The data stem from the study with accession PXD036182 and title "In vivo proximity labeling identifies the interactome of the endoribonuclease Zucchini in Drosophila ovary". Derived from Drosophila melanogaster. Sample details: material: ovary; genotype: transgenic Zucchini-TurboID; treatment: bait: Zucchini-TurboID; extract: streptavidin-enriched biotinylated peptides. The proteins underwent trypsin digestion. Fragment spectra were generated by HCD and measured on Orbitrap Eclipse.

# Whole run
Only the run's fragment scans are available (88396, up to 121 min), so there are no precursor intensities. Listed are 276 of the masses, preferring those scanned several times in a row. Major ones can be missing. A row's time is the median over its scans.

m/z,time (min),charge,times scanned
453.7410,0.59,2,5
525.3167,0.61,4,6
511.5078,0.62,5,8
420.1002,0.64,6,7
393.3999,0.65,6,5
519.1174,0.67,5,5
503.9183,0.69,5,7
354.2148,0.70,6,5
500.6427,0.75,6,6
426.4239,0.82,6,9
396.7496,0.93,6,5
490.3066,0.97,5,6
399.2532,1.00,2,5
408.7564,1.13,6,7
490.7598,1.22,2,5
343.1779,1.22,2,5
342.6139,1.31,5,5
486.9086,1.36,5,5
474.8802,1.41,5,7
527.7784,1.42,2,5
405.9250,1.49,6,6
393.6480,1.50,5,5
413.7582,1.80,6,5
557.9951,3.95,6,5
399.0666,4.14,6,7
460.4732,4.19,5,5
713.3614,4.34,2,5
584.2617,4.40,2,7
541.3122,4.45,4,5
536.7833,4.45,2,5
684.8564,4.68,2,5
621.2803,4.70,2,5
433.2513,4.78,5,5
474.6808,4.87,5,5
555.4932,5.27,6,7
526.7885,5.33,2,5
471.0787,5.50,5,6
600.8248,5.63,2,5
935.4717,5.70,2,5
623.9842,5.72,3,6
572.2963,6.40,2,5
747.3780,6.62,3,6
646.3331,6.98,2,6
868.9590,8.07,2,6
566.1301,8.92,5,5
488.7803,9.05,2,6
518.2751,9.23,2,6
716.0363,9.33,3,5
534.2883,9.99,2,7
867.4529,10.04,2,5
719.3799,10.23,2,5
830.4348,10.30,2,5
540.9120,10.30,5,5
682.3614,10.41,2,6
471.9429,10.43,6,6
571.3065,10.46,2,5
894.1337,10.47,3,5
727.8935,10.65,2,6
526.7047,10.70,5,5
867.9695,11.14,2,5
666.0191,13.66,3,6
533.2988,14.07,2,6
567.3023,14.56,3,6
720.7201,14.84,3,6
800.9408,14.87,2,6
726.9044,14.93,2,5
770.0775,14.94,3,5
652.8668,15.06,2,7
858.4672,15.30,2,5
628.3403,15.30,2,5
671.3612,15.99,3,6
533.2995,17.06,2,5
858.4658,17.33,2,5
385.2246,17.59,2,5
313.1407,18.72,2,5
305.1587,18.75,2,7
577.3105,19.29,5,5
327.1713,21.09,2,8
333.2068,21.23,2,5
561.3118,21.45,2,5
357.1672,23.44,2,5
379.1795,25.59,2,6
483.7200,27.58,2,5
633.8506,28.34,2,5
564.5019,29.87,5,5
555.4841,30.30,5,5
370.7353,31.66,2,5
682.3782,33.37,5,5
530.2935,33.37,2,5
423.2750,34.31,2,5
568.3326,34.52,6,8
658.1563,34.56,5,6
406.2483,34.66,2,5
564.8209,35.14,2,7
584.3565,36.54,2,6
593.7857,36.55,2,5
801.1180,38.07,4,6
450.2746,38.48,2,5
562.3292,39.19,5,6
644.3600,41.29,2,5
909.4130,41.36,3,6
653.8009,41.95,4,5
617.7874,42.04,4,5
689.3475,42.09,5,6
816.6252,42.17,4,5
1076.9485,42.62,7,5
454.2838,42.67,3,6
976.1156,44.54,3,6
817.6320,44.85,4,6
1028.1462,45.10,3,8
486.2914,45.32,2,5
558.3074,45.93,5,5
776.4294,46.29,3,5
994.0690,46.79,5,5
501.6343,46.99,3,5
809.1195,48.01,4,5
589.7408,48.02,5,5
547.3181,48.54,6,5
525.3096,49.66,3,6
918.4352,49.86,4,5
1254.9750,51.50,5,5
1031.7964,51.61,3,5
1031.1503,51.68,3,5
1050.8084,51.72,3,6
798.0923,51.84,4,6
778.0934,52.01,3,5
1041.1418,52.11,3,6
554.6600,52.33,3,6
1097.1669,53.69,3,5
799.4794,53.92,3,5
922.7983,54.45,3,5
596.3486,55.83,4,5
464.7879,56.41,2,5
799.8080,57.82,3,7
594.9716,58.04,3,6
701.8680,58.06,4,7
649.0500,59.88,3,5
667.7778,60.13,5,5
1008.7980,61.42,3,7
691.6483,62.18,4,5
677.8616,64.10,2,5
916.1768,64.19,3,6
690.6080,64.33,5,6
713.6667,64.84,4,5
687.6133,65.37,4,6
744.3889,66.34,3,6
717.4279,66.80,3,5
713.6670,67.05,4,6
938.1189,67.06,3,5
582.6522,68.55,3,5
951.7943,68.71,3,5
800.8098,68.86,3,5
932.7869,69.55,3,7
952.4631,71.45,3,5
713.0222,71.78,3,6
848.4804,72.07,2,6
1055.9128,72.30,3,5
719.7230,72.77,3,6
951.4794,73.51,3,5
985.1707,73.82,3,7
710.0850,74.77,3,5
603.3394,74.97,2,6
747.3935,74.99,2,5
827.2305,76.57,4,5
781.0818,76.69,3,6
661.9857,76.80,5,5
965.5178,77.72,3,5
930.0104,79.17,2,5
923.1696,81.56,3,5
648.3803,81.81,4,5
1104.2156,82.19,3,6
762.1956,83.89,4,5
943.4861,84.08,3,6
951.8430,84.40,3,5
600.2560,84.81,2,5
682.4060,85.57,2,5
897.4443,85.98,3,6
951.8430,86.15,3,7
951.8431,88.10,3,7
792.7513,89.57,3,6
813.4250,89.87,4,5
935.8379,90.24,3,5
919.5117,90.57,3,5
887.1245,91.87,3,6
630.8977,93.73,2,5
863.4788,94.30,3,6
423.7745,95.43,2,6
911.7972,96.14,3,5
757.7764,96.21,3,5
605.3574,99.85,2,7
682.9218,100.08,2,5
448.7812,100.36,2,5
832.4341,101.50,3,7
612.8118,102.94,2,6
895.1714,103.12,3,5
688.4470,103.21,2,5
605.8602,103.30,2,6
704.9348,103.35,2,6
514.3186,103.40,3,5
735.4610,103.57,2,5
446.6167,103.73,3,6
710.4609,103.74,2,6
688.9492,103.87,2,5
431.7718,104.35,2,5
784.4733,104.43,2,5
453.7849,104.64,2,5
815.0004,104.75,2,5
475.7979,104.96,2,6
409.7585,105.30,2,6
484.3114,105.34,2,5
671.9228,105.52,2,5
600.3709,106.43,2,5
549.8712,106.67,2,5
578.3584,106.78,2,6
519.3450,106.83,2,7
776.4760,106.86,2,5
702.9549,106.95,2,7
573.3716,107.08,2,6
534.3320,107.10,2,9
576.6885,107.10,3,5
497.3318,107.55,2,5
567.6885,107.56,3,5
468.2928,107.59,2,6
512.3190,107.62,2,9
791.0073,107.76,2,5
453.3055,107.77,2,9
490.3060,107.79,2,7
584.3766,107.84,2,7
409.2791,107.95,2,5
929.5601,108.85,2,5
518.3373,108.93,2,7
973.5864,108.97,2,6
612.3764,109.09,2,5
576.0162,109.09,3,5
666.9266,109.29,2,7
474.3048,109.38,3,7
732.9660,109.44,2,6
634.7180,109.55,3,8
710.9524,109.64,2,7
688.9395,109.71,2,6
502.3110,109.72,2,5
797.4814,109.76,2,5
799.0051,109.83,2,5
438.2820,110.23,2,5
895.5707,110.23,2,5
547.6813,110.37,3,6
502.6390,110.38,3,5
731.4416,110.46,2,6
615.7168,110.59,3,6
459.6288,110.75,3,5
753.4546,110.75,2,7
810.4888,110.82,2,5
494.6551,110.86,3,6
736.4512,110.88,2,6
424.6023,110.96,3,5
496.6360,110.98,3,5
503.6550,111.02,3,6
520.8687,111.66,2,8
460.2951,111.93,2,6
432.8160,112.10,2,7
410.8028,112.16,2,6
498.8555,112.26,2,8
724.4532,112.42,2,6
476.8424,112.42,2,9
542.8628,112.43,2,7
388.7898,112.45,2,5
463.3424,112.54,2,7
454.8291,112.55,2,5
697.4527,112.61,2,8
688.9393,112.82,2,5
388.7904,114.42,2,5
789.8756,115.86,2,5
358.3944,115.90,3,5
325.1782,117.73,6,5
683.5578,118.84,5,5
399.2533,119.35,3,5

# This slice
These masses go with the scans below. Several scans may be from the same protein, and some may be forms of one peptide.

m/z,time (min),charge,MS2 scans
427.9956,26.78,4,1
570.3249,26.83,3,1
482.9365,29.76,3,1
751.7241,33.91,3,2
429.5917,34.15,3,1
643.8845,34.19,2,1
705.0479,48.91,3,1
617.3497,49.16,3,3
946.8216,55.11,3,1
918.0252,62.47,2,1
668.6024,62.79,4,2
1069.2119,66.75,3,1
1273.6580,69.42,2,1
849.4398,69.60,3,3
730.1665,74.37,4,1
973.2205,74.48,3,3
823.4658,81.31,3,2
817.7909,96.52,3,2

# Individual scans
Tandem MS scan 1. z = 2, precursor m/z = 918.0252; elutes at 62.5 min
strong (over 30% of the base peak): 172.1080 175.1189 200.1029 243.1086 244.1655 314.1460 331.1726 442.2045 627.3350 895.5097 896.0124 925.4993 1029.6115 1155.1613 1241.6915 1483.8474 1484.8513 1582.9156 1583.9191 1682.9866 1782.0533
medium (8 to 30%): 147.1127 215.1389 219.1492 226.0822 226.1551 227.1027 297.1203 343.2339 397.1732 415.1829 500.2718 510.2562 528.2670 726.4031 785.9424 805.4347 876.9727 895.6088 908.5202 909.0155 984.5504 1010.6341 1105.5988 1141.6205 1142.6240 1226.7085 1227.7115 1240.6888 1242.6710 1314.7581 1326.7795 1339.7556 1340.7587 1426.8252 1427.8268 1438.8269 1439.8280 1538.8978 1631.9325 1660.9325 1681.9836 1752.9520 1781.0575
Peak annotations:
mz,ion
175.12,y(1) +R
1029.61,y(9)
805.43,b(7)
1314.76,b(12)
785.94,y(14)-NH3^2
219.15,a(2)
908.52,prec-H2O^2
909.02,prec-NH3^2
Leading candidate: FVGPFTRPVVTIMTLR as its M+1 isotope
Assignment confidence: 0.60
Next best: other, probability 0.40

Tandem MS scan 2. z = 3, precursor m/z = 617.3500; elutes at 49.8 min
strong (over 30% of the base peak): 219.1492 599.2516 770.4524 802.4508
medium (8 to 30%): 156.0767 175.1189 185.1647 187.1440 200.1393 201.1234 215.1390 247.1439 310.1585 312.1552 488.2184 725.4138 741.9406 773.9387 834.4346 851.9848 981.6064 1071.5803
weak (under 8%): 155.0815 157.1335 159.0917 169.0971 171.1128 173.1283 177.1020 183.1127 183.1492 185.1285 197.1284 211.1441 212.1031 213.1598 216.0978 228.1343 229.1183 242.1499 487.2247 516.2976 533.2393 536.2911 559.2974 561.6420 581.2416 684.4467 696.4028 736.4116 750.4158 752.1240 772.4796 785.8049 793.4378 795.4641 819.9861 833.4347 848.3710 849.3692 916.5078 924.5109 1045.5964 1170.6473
Peak annotations:
mz,ion
175.12,y(1) +R
536.29,y(4) +M(+15.99)TL
750.42,y(6) +TI
1045.60,y(9) +PVV
725.41,y(12)^2 +FTR
773.94,y(13)^2 +P
516.30,y(13)^3
802.45,y(14)^2 +G
851.98,y(15)^2 +V
247.14,b(2) +FV
981.61,y(9)-CH4SO
741.94,y(13)-CH4SO^2
770.45,y(14)-CH4SO^2
793.44,y(14)-H2O^2
819.99,y(15)-CH4SO^2
219.15,a(2)
Leading candidate: FVGPFTRPVVTIM(+15.99)TLR
Assignment confidence: 0.99
Next best: nothing close
Likely co-fragmented peptide: IGPNSTLVFEVELKAVH [z=3] - y(1) 156.08, b(2) 171.11, y(6) 696.40, y(8) 924.51, y(9) 1071.58, y(10) 1170.65

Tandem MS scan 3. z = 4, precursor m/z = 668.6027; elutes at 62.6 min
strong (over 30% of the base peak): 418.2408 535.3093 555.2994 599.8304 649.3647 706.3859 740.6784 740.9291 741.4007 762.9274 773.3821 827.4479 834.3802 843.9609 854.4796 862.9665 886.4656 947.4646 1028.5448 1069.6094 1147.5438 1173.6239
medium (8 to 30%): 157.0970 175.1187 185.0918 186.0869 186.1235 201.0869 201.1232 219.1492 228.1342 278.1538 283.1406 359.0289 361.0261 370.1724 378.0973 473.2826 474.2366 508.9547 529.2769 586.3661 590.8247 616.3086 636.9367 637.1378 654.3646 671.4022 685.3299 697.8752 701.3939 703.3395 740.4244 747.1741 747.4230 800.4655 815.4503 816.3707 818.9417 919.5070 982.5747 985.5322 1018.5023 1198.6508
Peak annotations:
mz,ion
175.12,y(1) +R
418.24,y(4) +GVS
555.30,y(5) +H
278.15,y(5)^2
654.36,y(6) +V
741.40,y(7) +S
854.48,y(8) +L
982.57,y(9) +K
1069.61,y(10) +S
535.31,y(10)^2
1198.65,y(11) +E
599.83,y(11)^2
649.36,y(12)^2 +V
706.39,y(13)^2 +N
762.93,y(14)^2 +L
508.95,y(14)^3
827.45,y(15)^2 +E
862.97,y(16)^2 +A
919.51,y(17)^2 +L
1028.54,y(19)^2 +SM
185.09,b(2) +SP
370.17,b(4) +GQ
616.31,b(6) +FV
703.34,b(7) +S
834.38,b(8) +M
947.46,b(9) +L
1018.50,b(10) +A
1147.54,b(11) +E
590.82,y(11)-H2O^2
697.88,y(13)-NH3^2
818.94,y(15)-NH3^2
685.33,b(7)-H2O
816.37,b(8)-H2O
157.10,a(2)
186.09,int(GQ)
201.09,int(AE)
201.12,int(LS)
228.13,int(LN)
283.14,int(PGQ)
529.28,int(PGQFV)
Leading candidate: SPGQFVSMLAELNVESKLSVHGVSR
Assignment confidence: 0.85
Next best: PSGQFVSMLAELNVESKLSVHGVSR, probability 0.10
Two adjacent residues could be the other way round.

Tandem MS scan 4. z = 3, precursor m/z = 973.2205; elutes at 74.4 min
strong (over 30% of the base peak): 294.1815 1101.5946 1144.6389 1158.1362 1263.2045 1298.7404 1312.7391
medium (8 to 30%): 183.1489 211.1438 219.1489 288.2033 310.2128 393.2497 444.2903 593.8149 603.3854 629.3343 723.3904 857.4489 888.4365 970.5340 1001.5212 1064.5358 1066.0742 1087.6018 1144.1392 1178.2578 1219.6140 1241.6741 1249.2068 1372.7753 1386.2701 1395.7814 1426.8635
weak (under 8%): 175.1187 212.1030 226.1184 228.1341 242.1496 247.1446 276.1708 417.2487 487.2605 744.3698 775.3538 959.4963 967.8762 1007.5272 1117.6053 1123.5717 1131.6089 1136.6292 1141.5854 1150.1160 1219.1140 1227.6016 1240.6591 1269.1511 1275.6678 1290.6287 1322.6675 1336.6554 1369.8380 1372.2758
Peak annotations:
mz,ion
294.18,y(2) +FK
393.25,y(3) +V
603.39,y(5) +PL
247.14,b(2) +FV
1066.07,b(19)^2
1101.59,b(20)^2 +A
1158.14,b(21)^2 +L
1263.20,b(23)^2 +PL
1312.74,b(24)^2 +V
1386.27,b(25)^2 +F
1298.74,y(23)-H2O^2
219.15,a(2)
276.17,a(3)
183.15,int(LP-CO)
211.14,int(LP)
310.21,int(PLV)
Leading candidate: FVGPFTRPVVTIMTLRNNSALPLVFK
Assignment confidence: 0.90
Next best: nothing close

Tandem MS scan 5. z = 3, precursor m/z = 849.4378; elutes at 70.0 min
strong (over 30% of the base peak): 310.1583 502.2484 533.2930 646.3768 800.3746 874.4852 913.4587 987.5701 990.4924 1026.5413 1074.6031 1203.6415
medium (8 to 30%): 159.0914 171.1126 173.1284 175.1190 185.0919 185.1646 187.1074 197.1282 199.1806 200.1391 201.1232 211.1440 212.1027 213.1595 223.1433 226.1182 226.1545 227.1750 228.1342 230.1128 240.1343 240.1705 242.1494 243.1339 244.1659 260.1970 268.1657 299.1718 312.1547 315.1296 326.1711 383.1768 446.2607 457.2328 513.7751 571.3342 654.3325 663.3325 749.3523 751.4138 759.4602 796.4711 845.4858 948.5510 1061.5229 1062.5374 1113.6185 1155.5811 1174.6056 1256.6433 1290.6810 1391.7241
Peak annotations:
mz,ion
260.20,y(2) +IK
446.26,y(4) +GE
533.29,y(5) +S
646.38,y(6) +L
759.46,y(7) +L
874.49,y(8) +D
987.57,y(9) +L
1074.60,y(10) +S
1203.64,y(11) +E
1290.68,y(12) +S
1391.72,y(13) +T
502.25,b(2) +FK(+226.08)
800.37,b(5) +PSN
913.46,b(6) +L
457.23,b(6)^2
1026.54,b(7) +L
513.78,b(7)^2
1155.58,b(8) +E
1256.64,b(9) +T
663.33,b(10)-H2O^2
173.13,int(SL-CO)
185.09,int(PS)
199.18,int(LL-CO)
200.14,int(NL-CO)
201.12,int(SL)
227.18,int(LL)
228.13,int(NL)
243.13,int(LE)
Leading candidate: FK(+226.08)PSNLLETSESLDLLSGEIK
Assignment confidence: 0.70
Next best: other, probability 0.30

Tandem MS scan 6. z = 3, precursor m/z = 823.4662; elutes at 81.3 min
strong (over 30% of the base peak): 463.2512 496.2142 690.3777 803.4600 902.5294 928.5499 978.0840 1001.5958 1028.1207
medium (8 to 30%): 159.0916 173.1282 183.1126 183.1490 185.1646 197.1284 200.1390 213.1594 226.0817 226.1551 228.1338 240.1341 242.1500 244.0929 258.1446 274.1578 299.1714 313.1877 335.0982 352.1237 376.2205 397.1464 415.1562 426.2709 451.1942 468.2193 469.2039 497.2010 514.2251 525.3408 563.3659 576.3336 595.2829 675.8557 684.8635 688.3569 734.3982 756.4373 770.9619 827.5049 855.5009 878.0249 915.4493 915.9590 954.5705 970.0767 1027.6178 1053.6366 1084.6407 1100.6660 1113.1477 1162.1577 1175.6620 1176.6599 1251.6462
Peak annotations:
mz,ion
376.22,y(3) +TQK
463.25,y(4) +S
576.33,y(5) +I
690.38,y(6) +N
803.46,y(7) +L
902.53,y(8) +V
1001.60,y(9) +V
1100.67,y(10) +V
770.96,y(14)^2
827.50,y(15)^2 +L
878.02,y(16)^2 +T
928.55,y(17)^2 +T
978.08,y(18)^2 +V
1027.62,y(19)^2 +V
1084.64,y(20)^2 +N
1113.15,y(21)^2 +G
244.09,b(2) +EN
415.16,b(4) +GN
514.23,b(5) +V
684.86,b(13)^2
734.40,b(14)^2 +V
258.14,y(2)-NH3
226.08,b(2)-H2O
397.15,b(4)-H2O
496.21,b(5)-H2O
497.20,b(5)-NH3
595.28,b(6)-H2O
1251.65,b(12)-H2O
675.86,b(13)-H2O^2
185.16,int(VL-CO)
200.14,int(LN-CO)
213.16,int(VL)
228.13,int(LN)
313.19,int(NVV)
426.27,int(VVLN)
1028.12,y(19)^2 13C
Leading candidate: ENGNVVTTLARNVVVVLNISTQK
Assignment confidence: 0.99
Next best: nothing close

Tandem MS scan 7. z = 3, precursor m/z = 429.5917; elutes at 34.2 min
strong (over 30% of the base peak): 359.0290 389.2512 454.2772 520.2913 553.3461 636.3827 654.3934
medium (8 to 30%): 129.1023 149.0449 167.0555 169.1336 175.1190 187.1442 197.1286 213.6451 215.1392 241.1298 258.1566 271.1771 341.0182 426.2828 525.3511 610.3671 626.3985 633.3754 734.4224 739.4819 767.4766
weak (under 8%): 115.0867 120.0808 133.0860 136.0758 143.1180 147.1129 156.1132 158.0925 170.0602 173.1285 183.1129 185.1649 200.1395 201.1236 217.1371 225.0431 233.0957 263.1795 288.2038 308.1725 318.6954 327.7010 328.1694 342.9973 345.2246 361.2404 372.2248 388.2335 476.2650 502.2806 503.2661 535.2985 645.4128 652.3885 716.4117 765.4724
Peak annotations:
mz,ion
175.12,y(1) +R
288.20,y(2) +L
389.25,y(3) +T
520.29,y(4) +M
633.38,y(5) +I
734.42,y(6) +T
258.16,b(2) +TR
454.28,b(4) +PV
553.35,b(5) +V
654.39,b(6) +T
327.70,b(6)^2
767.48,b(7) +I
158.09,y(1)-NH3
271.18,y(2)-NH3
372.22,y(3)-NH3
502.28,y(4)-H2O
503.27,y(4)-NH3
716.41,y(6)-H2O
241.13,b(2)-NH3
636.38,b(6)-H2O
318.70,b(6)-H2O^2
426.28,a(4)
525.35,a(5)
626.40,a(6)
739.48,a(7)
169.13,int(PV-CO)
173.13,int(VT-CO)
183.11,int(VT-H2O)
187.14,int(TI-CO)
197.13,int(PV)
201.12,int(VT)
215.14,int(TI)
233.10,int(MT)
Leading candidate: TRPVVTIMTLR
Assignment confidence: 0.99
Next best: nothing close

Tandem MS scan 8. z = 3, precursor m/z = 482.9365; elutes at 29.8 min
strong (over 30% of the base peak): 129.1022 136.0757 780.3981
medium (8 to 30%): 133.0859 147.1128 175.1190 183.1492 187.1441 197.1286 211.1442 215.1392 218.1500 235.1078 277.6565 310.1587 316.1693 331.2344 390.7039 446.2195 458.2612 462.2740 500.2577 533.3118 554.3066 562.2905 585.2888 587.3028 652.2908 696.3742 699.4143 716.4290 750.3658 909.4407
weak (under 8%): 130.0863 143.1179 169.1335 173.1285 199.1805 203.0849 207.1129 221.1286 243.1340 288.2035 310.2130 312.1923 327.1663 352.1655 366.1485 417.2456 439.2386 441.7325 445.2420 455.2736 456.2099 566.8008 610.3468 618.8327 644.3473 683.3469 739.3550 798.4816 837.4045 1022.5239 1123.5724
Peak annotations:
mz,ion
175.12,y(1) +R
288.20,y(2) +L
417.25,y(3) +E
554.31,y(4) +H
277.66,y(4)^2
683.35,y(5) +E
780.40,y(6) +P
390.70,y(6)^2
909.44,y(7) +E
1022.52,y(8) +I
1123.57,y(9) +T
562.29,y(9)^2
618.83,y(10)^2 +L
445.24,y(11)^3 +P
211.14,b(2) +LP
446.22,y(7)-H2O^2
183.15,a(2)
312.19,int(PLT)
Leading candidate: LPLTIEPEHELR
Assignment confidence: 0.99
Next best: nothing close

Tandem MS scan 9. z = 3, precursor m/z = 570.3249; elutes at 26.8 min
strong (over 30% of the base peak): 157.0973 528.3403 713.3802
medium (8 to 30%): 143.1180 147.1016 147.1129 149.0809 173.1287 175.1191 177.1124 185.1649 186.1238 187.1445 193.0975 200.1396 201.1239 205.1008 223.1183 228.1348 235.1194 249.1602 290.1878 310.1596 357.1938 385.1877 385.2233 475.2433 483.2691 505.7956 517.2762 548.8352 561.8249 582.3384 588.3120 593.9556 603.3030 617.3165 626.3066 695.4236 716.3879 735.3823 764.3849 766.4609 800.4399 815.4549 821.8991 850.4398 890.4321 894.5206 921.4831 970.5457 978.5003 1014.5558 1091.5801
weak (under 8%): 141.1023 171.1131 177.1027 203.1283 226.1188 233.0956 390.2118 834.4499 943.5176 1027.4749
Peak annotations:
mz,ion
175.12,y(1) +R
475.24,y(3) +HY
603.30,y(4) +Q
716.39,y(5) +I
815.45,y(6) +V
943.52,y(7) +Q
1014.56,y(8) +A
483.27,b(4)
582.34,b(5) +V
695.42,b(6) +L
766.46,b(7) +A
894.52,b(8) +Q
Leading candidate: TRPQVLAQVIQHYR
Assignment confidence: 0.99
Next best: nothing close

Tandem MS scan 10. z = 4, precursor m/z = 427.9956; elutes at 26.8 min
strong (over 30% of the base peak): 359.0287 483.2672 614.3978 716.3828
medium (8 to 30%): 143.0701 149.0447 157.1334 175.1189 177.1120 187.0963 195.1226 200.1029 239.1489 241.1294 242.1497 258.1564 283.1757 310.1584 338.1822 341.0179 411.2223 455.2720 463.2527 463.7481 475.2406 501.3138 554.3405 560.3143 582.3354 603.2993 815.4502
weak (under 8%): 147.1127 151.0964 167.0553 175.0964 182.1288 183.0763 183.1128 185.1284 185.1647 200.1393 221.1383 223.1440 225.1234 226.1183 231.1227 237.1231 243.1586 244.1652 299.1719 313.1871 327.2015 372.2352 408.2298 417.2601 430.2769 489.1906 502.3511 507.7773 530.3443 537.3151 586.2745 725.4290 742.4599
Same neutral mass as scan 9, in a different charge state and at about the same time. Recurring here: that scan's b(4), b(5), y(1), y(3), y(4), y(5) and y(6).
Peak annotations:
mz,ion
175.12,y(1) +R
338.18,y(2) +Y
475.24,y(3) +H
603.30,y(4) +Q
716.38,y(5) +I
815.45,y(6) +V
408.23,y(6)^2
507.78,y(8)^2 +AQ
258.16,b(2) +TR
483.27,b(4) +PQ
582.34,b(5) +V
586.27,y(4)-NH3
463.75,y(7)-NH3^2
241.13,b(2)-NH3
455.27,a(4)
554.34,a(5)
299.17,int(AQV)
313.19,int(LAQ)
Leading candidate: TRPQVLAQVIQHYR
Assignment confidence: 0.99
Next best: nothing close

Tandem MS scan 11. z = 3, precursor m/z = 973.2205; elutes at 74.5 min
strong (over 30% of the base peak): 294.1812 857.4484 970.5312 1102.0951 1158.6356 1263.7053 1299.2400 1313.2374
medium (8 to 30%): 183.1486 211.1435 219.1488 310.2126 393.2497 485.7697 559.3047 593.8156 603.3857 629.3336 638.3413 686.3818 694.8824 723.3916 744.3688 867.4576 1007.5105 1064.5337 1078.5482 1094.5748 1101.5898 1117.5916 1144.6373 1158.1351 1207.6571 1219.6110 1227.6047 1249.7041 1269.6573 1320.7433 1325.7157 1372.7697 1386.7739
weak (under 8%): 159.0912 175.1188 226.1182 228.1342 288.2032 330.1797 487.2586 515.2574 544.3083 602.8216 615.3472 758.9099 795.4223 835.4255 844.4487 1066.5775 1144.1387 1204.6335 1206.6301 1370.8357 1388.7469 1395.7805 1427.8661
The same precursor as scan 4 and at about the same time. Recurring here: scan 4's b(20)^2, b(21)^2, y(2), y(3) and y(5).
Peak annotations:
mz,ion
294.18,y(2) +FK
393.25,y(3) +V
603.39,y(5) +PL
723.39,b(13)^2
1101.59,b(20)^2
1158.14,b(21)^2 +L
1299.24,y(23)-NH3^2
219.15,a(2)
Leading candidate: FVGPFTRPVVTIMTLRNNSALPLVFK
Assignment confidence: 0.60
Next best: other, probability 0.40

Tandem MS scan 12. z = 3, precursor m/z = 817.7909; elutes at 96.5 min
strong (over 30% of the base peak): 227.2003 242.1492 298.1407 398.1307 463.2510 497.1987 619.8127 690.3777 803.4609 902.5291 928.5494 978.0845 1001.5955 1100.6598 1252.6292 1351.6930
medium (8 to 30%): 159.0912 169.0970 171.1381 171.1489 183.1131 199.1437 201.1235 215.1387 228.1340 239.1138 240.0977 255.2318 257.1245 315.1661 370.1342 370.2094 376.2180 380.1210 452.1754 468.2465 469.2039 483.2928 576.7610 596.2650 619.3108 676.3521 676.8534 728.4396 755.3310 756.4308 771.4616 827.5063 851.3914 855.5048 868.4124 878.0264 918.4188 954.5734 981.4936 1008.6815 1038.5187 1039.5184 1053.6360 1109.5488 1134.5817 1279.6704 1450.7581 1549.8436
Peak annotations:
mz,ion
376.22,y(3) +TQK
463.25,y(4) +S
690.38,y(6) +NI
803.46,y(7) +L
902.53,y(8) +V
1001.60,y(9) +V
1100.66,y(10) +V
827.51,y(15)^2
878.03,y(16)^2 +T
928.55,y(17)^2 +T
978.08,y(18)^2 +V
398.13,b(4)
497.20,b(5) +V
596.27,b(6) +V
1252.63,b(12)
1351.69,b(13) +V
676.35,b(13)^2
1450.76,b(14) +V
1549.84,b(15) +V
380.12,b(4)-H2O
370.13,a(4)
469.20,a(5)
171.15,int(VV-CO)
183.11,int(VT-H2O)
199.14,int(VV)
201.12,int(VT)
215.14,int(TL)
228.13,int(LN)
315.17,int(NIS)
676.85,b(13)^2 13C
Leading candidate: ENGN(-17.03)VVTTLARNVVVVLNISTQK
Assignment confidence: 0.40
Next best: EN(-17.03)GNVVTTLARNVVVVLNISTQK, probability 0.35; other, probability 0.25
The doubt is over which residue is modified.

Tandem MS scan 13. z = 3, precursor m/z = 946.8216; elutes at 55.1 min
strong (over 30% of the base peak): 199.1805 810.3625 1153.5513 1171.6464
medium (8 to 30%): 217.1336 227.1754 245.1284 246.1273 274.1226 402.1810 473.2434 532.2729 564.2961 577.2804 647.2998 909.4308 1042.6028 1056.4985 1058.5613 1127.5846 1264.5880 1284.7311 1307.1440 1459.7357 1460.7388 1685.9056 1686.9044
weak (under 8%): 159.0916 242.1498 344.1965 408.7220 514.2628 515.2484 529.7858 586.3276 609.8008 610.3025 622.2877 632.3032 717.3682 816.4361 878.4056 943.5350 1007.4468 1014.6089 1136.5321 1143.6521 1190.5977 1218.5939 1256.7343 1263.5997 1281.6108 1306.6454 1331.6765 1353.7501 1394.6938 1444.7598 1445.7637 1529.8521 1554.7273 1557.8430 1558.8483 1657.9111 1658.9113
Peak annotations:
mz,ion
532.27,y(4)
647.30,y(5) +D
810.36,y(6) +Y
909.43,y(7) +V
1056.50,y(8) +F
1153.55,y(9) +P
577.28,y(9)^2
1281.61,y(10) +Q
1394.69,y(11) +L
1554.73,y(12) +C(+57.02)
1306.65,y(21)^2
227.18,b(2) +II
943.54,b(8)
1042.60,b(9) +V
1171.65,b(10) +E
586.33,b(10)^2
1284.73,b(11) +I
1444.76,b(12) +C(+57.02)
1557.84,b(13) +L
1685.91,b(14) +Q
514.26,y(4)-H2O
515.25,y(4)-NH3
1136.53,y(9)-NH3
1263.60,y(10)-H2O
1264.59,y(10)-NH3
632.30,y(10)-H2O^2
199.18,a(2)
1014.61,a(9)
1143.65,a(10)
1256.73,a(11)
1529.85,a(13)
1657.91,a(14)
217.13,int(PF-CO)
242.15,int(LQ)
245.13,int(PF)
246.13,int(IC(+57.02)-CO)
274.12,int(IC(+57.02))
344.20,int(PFV)
402.18,int(C(+57.02)LQ)
473.24,int(RSTQ)
622.29,int(PFVYD)
717.37,int(PFRSTQ)
1307.14,y(21)^2 13C
1445.76,b(12) 13C
1558.85,b(13) 13C
1658.91,a(14) 13C
1686.90,b(14) 13C
Leading candidate: IIPFRSTQVEIC(+57.02)LQPFVYDQQEK
Assignment confidence: 0.99
Next best: nothing close

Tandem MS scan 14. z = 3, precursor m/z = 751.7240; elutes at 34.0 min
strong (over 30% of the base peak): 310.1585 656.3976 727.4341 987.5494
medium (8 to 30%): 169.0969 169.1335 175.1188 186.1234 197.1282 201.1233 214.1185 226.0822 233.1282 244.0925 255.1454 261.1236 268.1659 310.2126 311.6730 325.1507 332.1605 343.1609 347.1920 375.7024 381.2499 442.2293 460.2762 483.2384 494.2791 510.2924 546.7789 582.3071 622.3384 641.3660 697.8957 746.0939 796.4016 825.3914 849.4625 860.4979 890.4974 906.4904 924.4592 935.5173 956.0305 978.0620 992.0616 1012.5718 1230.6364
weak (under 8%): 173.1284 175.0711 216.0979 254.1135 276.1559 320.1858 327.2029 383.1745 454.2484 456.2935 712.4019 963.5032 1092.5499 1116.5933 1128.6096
Peak annotations:
mz,ion
276.16,y(2) +EK
347.19,y(3) +A
460.28,y(4) +L
656.40,y(6) +PV
727.43,y(7) +A
890.50,y(8) +Y
987.55,y(9) +P
494.28,y(9)^2
1116.59,y(10) +E
1230.64,y(11) +N
175.07,b(2) +SS
343.16,b(4) +PA
442.23,b(5) +V
796.40,b(6) +K(+226.08)
924.46,b(7) +Q
320.19,y(6)-NH3^2
254.11,b(3)-H2O
325.15,b(4)-H2O
268.17,int(PAV)
310.21,int(PVL)
332.16,int(PYA)
381.25,int(APVL)
510.29,int(PVLAE)
582.31,int(VK(+226.08)Q)
622.34,int(PAVK(+226.08))
641.37,int(PYAPVL)
849.46,int(PAVK(+226.08)QV)
Leading candidate: SSPAVK(+226.08)QVNEPYAPVLAEK
Assignment confidence: 0.90
Next best: nothing close

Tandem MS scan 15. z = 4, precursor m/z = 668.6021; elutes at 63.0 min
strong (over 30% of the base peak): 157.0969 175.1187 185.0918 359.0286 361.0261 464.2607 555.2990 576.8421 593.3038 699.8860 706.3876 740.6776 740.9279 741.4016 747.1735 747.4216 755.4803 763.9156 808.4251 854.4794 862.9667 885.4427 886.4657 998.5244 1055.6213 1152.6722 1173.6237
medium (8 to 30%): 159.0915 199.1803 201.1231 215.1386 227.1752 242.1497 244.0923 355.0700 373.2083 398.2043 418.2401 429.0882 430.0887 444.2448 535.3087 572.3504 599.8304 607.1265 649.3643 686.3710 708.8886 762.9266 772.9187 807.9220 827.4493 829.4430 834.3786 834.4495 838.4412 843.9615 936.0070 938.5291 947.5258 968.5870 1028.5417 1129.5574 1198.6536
The same precursor as scan 3 and at about the same time. Shared peaks include scan 3's y(11), y(11)^2, y(12)^2, y(13)^2, y(14)^2, y(15)^2, y(16)^2 and y(19)^2.
Peak annotations:
mz,ion
175.12,y(1) +R
418.24,y(4) +GVS
555.30,y(5) +H
741.40,y(7) +SV
854.48,y(8) +L
535.31,y(10)^2 +SK
1198.65,y(11) +E
599.83,y(11)^2
649.36,y(12)^2 +V
706.39,y(13)^2 +N
762.93,y(14)^2 +L
827.45,y(15)^2 +E
862.97,y(16)^2 +A
1028.54,y(19)^2 +SML
185.09,b(2) +SP
834.38,b(8)
157.10,a(2)
444.24,int(VESK)
Leading candidate: SPGQFVSMLAELNVESKLSVHGVSR
Assignment confidence: 0.99
Next best: nothing close

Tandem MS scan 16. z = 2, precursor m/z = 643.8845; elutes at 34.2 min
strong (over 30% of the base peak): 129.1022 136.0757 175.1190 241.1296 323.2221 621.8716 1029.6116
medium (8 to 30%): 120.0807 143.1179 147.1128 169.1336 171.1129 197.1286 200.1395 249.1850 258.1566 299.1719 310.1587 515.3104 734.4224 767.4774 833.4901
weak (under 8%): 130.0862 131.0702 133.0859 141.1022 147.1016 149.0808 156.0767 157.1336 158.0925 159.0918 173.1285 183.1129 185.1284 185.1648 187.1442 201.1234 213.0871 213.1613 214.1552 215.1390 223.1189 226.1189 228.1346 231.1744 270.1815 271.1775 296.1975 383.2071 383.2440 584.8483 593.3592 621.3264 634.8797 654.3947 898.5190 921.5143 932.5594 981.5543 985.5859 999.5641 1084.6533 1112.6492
Same neutral mass as scan 7, at another charge and at about the same time. Recurring here: scan 7's b(2), b(6), b(7), y(1) and y(6).
Peak annotations:
mz,ion
175.12,y(1) +R
734.42,y(6)
833.49,y(7) +V
932.56,y(8) +V
1029.61,y(9) +P
515.31,y(9)^2
593.36,y(10)^2 +R
258.16,b(2) +TR
654.39,b(6)
767.48,b(7) +I
898.52,b(8) +M
999.56,b(9) +T
1112.65,b(10) +L
158.09,y(1)-NH3
271.18,y(2)-NH3
584.85,y(10)-NH3^2
241.13,b(2)-NH3
981.55,b(9)-H2O
1084.65,a(10)
634.88,prec-H2O^2
296.20,int(PVV)
Leading candidate: TRPVVTIMTLR
Assignment confidence: 0.99
Next best: nothing close

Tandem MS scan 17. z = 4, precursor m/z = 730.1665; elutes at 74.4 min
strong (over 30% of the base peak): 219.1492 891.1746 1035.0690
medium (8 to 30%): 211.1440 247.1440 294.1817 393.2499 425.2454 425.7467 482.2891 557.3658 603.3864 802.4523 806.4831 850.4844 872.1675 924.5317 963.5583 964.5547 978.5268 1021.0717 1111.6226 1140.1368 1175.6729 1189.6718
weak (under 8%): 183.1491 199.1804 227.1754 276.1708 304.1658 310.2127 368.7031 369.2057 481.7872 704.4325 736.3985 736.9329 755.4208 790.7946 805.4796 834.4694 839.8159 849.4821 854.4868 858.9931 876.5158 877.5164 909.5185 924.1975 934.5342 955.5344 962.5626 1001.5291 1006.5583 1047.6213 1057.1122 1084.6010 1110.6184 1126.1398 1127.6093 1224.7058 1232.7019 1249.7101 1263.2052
Same neutral mass as scan 4, in a different charge state and at about the same time. The peaks in common include scan 4's b(2), b(23)^2, y(2), y(3) and y(5).
Peak annotations:
mz,ion
294.18,y(2) +FK
393.25,y(3) +V
603.39,y(5) +PL
736.93,y(13)^2
802.45,y(14)^2 +M
858.99,y(15)^2 +I
909.52,y(16)^2 +T
1057.11,y(19)^2 +PVV
790.79,y(21)^3 +TR
839.82,y(22)^3 +F
872.17,y(23)^3 +P
891.17,y(24)^3 +G
924.20,y(25)^3 +V
247.14,b(2) +FV
304.17,b(3) +G
1263.21,b(23)^2
850.48,y(15)-NH3^2
219.15,a(2)
276.17,a(3)
183.15,int(LP-CO)
211.14,int(LP)
310.21,int(PLV)
924.53,y(25)^3 13C
Leading candidate: FVGPFTRPVVTIMTLRNNSALPLVFK
Assignment confidence: 0.99
Next best: nothing close

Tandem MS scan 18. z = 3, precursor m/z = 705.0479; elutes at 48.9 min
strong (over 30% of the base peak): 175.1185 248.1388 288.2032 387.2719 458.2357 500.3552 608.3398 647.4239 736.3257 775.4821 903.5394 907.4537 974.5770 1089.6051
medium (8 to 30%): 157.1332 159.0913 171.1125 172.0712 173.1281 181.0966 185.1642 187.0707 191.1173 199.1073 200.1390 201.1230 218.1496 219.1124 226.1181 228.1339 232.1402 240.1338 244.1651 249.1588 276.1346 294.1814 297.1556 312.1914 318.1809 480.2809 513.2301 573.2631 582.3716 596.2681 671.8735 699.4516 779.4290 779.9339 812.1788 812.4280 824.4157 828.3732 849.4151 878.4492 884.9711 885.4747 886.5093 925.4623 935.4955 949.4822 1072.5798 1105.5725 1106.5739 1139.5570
Peak annotations:
mz,ion
175.12,y(1) +R
288.20,y(2) +L
387.27,y(3) +V
500.36,y(4) +L
647.42,y(5) +F
775.48,y(6) +Q
903.54,y(7) +Q
974.58,y(8) +A
1089.61,y(9) +D
199.11,b(2) +PT
312.19,b(3) +I
480.28,b(5) +PA
608.34,b(6) +Q
824.42,b(8) +TD
925.46,b(9) +T
1139.56,b(11) +VD
886.51,y(7)-NH3
1072.58,y(9)-NH3
181.10,b(2)-H2O
294.18,b(3)-H2O
907.45,b(9)-H2O
171.11,a(2)
173.13,int(TV-CO)
187.07,int(DA)
201.12,int(TV)
248.14,int(QF-CO)
276.13,int(QF)
297.16,int(PAQ)
513.23,int(PAQTD)
Leading candidate: PTIPAQTDTVDAQQFLVLR
Assignment confidence: 0.99
Next best: nothing close

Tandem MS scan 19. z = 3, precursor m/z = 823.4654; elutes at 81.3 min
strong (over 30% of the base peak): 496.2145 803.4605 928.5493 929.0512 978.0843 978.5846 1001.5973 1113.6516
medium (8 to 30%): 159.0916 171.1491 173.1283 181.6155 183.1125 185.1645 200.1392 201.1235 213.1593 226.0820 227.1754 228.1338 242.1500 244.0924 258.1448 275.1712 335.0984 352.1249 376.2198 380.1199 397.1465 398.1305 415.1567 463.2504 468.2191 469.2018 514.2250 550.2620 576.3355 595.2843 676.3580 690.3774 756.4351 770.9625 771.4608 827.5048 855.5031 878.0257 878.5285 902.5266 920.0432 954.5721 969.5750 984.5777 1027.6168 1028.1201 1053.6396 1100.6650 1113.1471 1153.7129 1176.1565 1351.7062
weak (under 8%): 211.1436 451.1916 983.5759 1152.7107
The same precursor as scan 6 and at about the same time. Recurring here: scan 6's y(10), y(14)^2, y(15)^2, y(16)^2, y(17)^2, y(18)^2, y(19)^2 and y(21)^2.
Peak annotations:
mz,ion
275.17,y(2) +QK
376.22,y(3) +T
463.25,y(4) +S
576.34,y(5) +I
690.38,y(6) +N
803.46,y(7) +L
902.53,y(8) +V
1001.60,y(9) +V
1100.67,y(10) +V
770.96,y(14)^2
827.50,y(15)^2 +L
878.03,y(16)^2 +T
928.55,y(17)^2 +T
978.08,y(18)^2 +V
1027.62,y(19)^2 +V
1113.15,y(21)^2 +GN
244.09,b(2) +EN
415.16,b(4) +GN
514.23,b(5) +V
258.14,y(2)-NH3
984.58,y(9)-NH3
920.04,y(17)-NH3^2
969.58,y(18)-NH3^2
226.08,b(2)-H2O
397.15,b(4)-H2O
398.13,b(4)-NH3
496.21,b(5)-H2O
595.28,b(6)-H2O
1351.71,b(13)-NH3
173.13,int(VT-CO)
183.11,int(VT-H2O)
185.16,int(VL-CO)
200.14,int(LN-CO)
201.12,int(VT)
213.16,int(VL)
228.13,int(LN)
771.46,y(14)^2 13C
878.53,y(16)^2 13C
929.05,y(17)^2 13C
978.58,y(18)^2 13C
1028.12,y(19)^2 13C
1113.65,y(21)^2 13C
Leading candidate: ENGNVVTTLARNVVVVLNISTQK
Assignment confidence: 0.99
Next best: nothing close

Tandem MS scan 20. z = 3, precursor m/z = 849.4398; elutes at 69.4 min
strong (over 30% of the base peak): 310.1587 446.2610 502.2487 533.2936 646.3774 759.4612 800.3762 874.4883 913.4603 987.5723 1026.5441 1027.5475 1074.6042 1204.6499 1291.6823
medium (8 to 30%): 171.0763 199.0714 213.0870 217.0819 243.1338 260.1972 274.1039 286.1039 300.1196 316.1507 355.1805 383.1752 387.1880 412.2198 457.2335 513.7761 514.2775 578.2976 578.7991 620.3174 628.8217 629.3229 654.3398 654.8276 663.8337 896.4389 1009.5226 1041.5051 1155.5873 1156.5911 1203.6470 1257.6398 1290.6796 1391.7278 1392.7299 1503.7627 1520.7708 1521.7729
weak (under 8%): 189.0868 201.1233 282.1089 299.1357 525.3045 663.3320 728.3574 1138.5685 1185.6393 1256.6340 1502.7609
Peak annotations:
mz,ion
260.20,y(2) +IK
446.26,y(4) +GE
533.29,y(5) +S
646.38,y(6) +L
759.46,y(7) +L
874.49,y(8) +D
987.57,y(9) +L
1074.60,y(10) +S
1203.65,y(11) +E
1290.68,y(12) +S
1391.73,y(13) +T
1520.77,y(14) +E
502.25,b(2) +FK(+226.08)
800.38,b(5) +PSN
913.46,b(6) +L
457.23,b(6)^2
1026.54,b(7) +L
513.78,b(7)^2
1155.59,b(8) +E
578.30,b(8)^2
1256.63,b(9) +T
628.82,b(9)^2
1185.64,y(11)-H2O
1502.76,y(14)-H2O
896.44,b(6)-NH3
1009.52,b(7)-NH3
1138.57,b(8)-NH3
663.33,b(10)-H2O^2
171.08,int(TS-H2O)
189.09,int(TS)
199.07,int(SE-H2O)
201.12,int(SL)
217.08,int(SE)
243.13,int(LE)
274.10,int(SGE)
299.14,int(PSN)
316.15,int(SLD)
387.19,int(LSGE)
412.22,int(PSNL)
525.30,int(PSNLL)
514.28,b(7)^2 13C
629.32,b(9)^2 13C
1027.55,b(7) 13C
1204.65,y(11) 13C
1257.64,b(9) 13C
1291.68,y(12) 13C
1392.73,y(13) 13C
1503.76,y(14)-H2O 13C
1521.77,y(14) 13C
Leading candidate: FK(+226.08)PSNLLETSESLDLLSGEIK
Assignment confidence: 0.80
Next best: other, probability 0.20

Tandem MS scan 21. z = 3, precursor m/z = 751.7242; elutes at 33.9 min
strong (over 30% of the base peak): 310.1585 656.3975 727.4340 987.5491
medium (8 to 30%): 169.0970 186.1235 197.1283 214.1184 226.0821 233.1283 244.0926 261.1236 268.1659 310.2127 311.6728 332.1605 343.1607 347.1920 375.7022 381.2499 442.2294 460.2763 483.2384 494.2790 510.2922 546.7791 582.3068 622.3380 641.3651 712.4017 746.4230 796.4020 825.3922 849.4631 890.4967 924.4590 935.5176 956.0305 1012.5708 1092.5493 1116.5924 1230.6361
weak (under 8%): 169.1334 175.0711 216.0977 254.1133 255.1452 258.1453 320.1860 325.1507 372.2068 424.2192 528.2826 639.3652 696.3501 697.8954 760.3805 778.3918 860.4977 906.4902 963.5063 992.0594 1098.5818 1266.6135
The same precursor as scan 14 and at about the same time. The peaks in common include that scan's y(4), y(6), y(7), y(8), y(9), y(9)^2, y(10) and y(11).
Peak annotations:
mz,ion
347.19,y(3) +AEK
460.28,y(4) +L
656.40,y(6) +PV
727.43,y(7) +A
890.50,y(8) +Y
987.55,y(9) +P
494.28,y(9)^2
1116.59,y(10) +E
1230.64,y(11) +N
175.07,b(2) +SS
343.16,b(4) +PA
442.23,b(5) +V
796.40,b(6) +K(+226.08)
924.46,b(7) +Q
1266.61,b(10) +VNE
258.15,y(2)-H2O
639.37,y(6)-NH3
320.19,y(6)-NH3^2
1098.58,y(10)-H2O
254.11,b(3)-H2O
325.15,b(4)-H2O
424.22,b(5)-H2O
778.39,b(6)-H2O
169.10,int(PA)
169.13,int(PV-CO)
186.12,int(VN-CO)
197.13,int(PV)
214.12,int(VN)
216.10,int(NE-CO)
226.08,int(NE-H2O)
233.13,int(PY-CO)
244.09,int(NE)
261.12,int(PY)
268.17,int(PAV)
310.21,int(PVL)
332.16,int(PYA)
381.25,int(APVL)
483.24,int(K(+226.08)Q)
510.29,int(PVLAE)
528.28,int(PYAPV)
582.31,int(VK(+226.08)Q)
622.34,int(PAVK(+226.08))
641.37,int(PYAPVL)
696.35,int(K(+226.08)QVN)
849.46,int(PAVK(+226.08)QV)
Leading candidate: SSPAVK(+226.08)QVNEPYAPVLAEK
Assignment confidence: 0.90
Next best: nothing close

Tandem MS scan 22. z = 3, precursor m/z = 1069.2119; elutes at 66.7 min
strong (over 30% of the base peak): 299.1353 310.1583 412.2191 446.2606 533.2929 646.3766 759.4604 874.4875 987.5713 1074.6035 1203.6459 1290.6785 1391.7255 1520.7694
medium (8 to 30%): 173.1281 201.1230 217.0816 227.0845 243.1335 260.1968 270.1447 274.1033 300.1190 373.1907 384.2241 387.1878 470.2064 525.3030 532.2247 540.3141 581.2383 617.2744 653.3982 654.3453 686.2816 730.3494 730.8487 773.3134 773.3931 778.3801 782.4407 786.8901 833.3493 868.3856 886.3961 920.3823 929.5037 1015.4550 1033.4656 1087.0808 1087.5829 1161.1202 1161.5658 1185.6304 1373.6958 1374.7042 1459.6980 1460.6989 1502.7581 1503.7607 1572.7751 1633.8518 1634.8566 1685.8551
Peak annotations:
mz,ion
260.20,y(2) +IK
446.26,y(4) +GE
533.29,y(5) +S
646.38,y(6) +L
759.46,y(7) +L
874.49,y(8) +D
987.57,y(9) +L
1074.60,y(10) +S
1203.65,y(11) +E
1290.68,y(12) +S
1391.73,y(13) +T
1520.77,y(14) +E
1633.85,y(15) +L
1087.08,y(20)^2
201.12,b(2) +LS
532.22,b(5) +SED
886.40,b(6) +K(+226.08)
1033.47,b(7) +F
1161.57,b(8) +K
1459.70,b(11) +PSN
730.35,b(11)^2
1572.78,b(12) +L
786.89,b(12)^2
1685.86,b(13) +L
1185.63,y(11)-H2O
1374.70,y(13)-NH3
1502.76,y(14)-H2O
270.14,b(3)-H2O
868.39,b(6)-H2O
1015.46,b(7)-H2O
778.38,b(12)-NH3^2
173.13,a(2)
217.08,int(SE)
243.13,int(LE)
274.10,int(SGE)
299.14,int(PSN)
387.19,int(LSGE)
412.22,int(PSNL)
470.21,int(DK(+226.08))
525.30,int(PSNLL)
617.27,int(DK(+226.08)F)
654.35,int(PSNLLE)
686.28,int(SEDK(+226.08))
730.85,b(11)^2 13C
1087.58,y(20)^2 13C
1460.70,b(11) 13C
1503.76,y(14)-H2O 13C
1634.86,y(15) 13C
Leading candidate: LSSEDK(+226.08)FKPSNLLETSESLDLLSGEIK
Assignment confidence: 0.90
Next best: nothing close

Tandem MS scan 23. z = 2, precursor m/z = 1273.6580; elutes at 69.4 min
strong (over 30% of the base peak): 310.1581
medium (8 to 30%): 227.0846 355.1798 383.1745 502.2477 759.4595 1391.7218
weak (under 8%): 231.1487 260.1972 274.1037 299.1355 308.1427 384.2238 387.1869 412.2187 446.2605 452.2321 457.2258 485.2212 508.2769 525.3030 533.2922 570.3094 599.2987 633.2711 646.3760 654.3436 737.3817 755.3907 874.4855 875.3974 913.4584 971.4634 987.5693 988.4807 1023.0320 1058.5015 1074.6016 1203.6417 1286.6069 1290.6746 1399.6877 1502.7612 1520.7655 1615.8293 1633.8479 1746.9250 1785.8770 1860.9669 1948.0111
Against scan 22, this peptide measures about 659.31 Da lighter. The peaks in common include that scan's y(8), y(9), y(10), y(11), y(12), y(13), y(14) and y(15). Moved by the same mass: scan 22's b(8) to 502.25 (b(2) here), b(12) to 913.46 (b(6) here).
Peak annotations:
mz,ion
260.20,y(2) +IK
446.26,y(4) +GE
533.29,y(5) +S
646.38,y(6) +L
759.46,y(7) +L
874.49,y(8) +D
987.57,y(9) +L
1074.60,y(10) +S
1203.64,y(11) +E
1290.67,y(12) +S
1391.72,y(13) +T
1520.77,y(14) +E
1633.85,y(15) +L
1746.93,y(16) +L
1860.97,y(17) +N
1948.01,y(18) +S
1023.03,y(19)^2 +P
502.25,b(2) +FK(+226.08)
599.30,b(3) +P
913.46,b(6) +SNL
1502.76,y(14)-H2O
1615.83,y(15)-H2O
485.22,b(2)-NH3
274.10,int(SGE)
299.14,int(PSN)
387.19,int(LSGE)
412.22,int(PSNL)
525.30,int(PSNLL)
654.34,int(PSNLLE)
Leading candidate: FK(+226.08)PSNLLETSESLDLLSGEIK
Assignment confidence: 0.90
Next best: nothing close

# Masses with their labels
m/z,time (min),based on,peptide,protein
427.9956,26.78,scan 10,TRPQVLAQVIQHYR,clone 2.45
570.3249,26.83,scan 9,TRPQVLAQVIQHYR,clone 2.45
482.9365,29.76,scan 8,LPLTIEPEHELR,Vap33
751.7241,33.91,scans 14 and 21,SSPAVK(+226.08)QVNEPYAPVLAEK,Vap33
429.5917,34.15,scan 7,TRPVVTIMTLR,Vap33
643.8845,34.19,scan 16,TRPVVTIMTLR,Vap33
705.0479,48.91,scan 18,PTIPAQTDTVDAQQFLVLR,clone 2.45
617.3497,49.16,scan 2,FVGPFTRPVVTIM(+15.99)TLR,Vap33
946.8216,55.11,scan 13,IIPFRSTQVEIC(+57.02)LQPFVYDQQEK,Vap33
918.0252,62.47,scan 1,FVGPFTRPVVTIMTLR as its M+1 isotope (uncertain),"Vap33, if the peptide is right"
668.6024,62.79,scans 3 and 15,SPGQFVSMLAELNVESKLSVHGVSR,LD21924p (Q9VW10)
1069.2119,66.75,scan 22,LSSEDK(+226.08)FKPSNLLETSESLDLLSGEIK,Vap33
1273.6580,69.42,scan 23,FK(+226.08)PSNLLETSESLDLLSGEIK,Vap33
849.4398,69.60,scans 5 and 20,FK(+226.08)PSNLLETSESLDLLSGEIK (uncertain),"Vap33, if the peptide is right"
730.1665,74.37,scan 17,FVGPFTRPVVTIMTLRNNSALPLVFK,Vap33
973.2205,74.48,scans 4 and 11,FVGPFTRPVVTIMTLRNNSALPLVFK,Vap33
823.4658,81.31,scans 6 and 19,ENGNVVTTLARNVVVVLNISTQK,LD21924p (Q9VW10)
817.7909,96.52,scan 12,ENGN(-17.03)VVTTLARNVVVVLNISTQK (only a guess),"LD21924p (Q9VW10), if the peptide is right"

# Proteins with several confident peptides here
- Scans 2, 4, 7, 8, 13, 14, 16, 17, 21, 22 and 23: 8 peptides of LD30122p (Vap33, Q9W4N8). These scans cover residues 8-45, 63-85, 175-201 and 226-244 of its 269 residues. Scans 1, 5, 11 and 20 may belong here too.
- Scans 3, 6, 15 and 19: 2 peptides of LD21924p (Dmel\CG9300, Q9VW10). These scans cover residues 27-49 and 239-263 of its 673 residues. Scan 12 may belong here too.
- Scans 9, 10 and 18: 2 peptides of Large proline-rich protein BAG6 (clone 2.45, B7Z0D3). These scans cover residues 345-358 and 1125-1143 of its 1346 residues.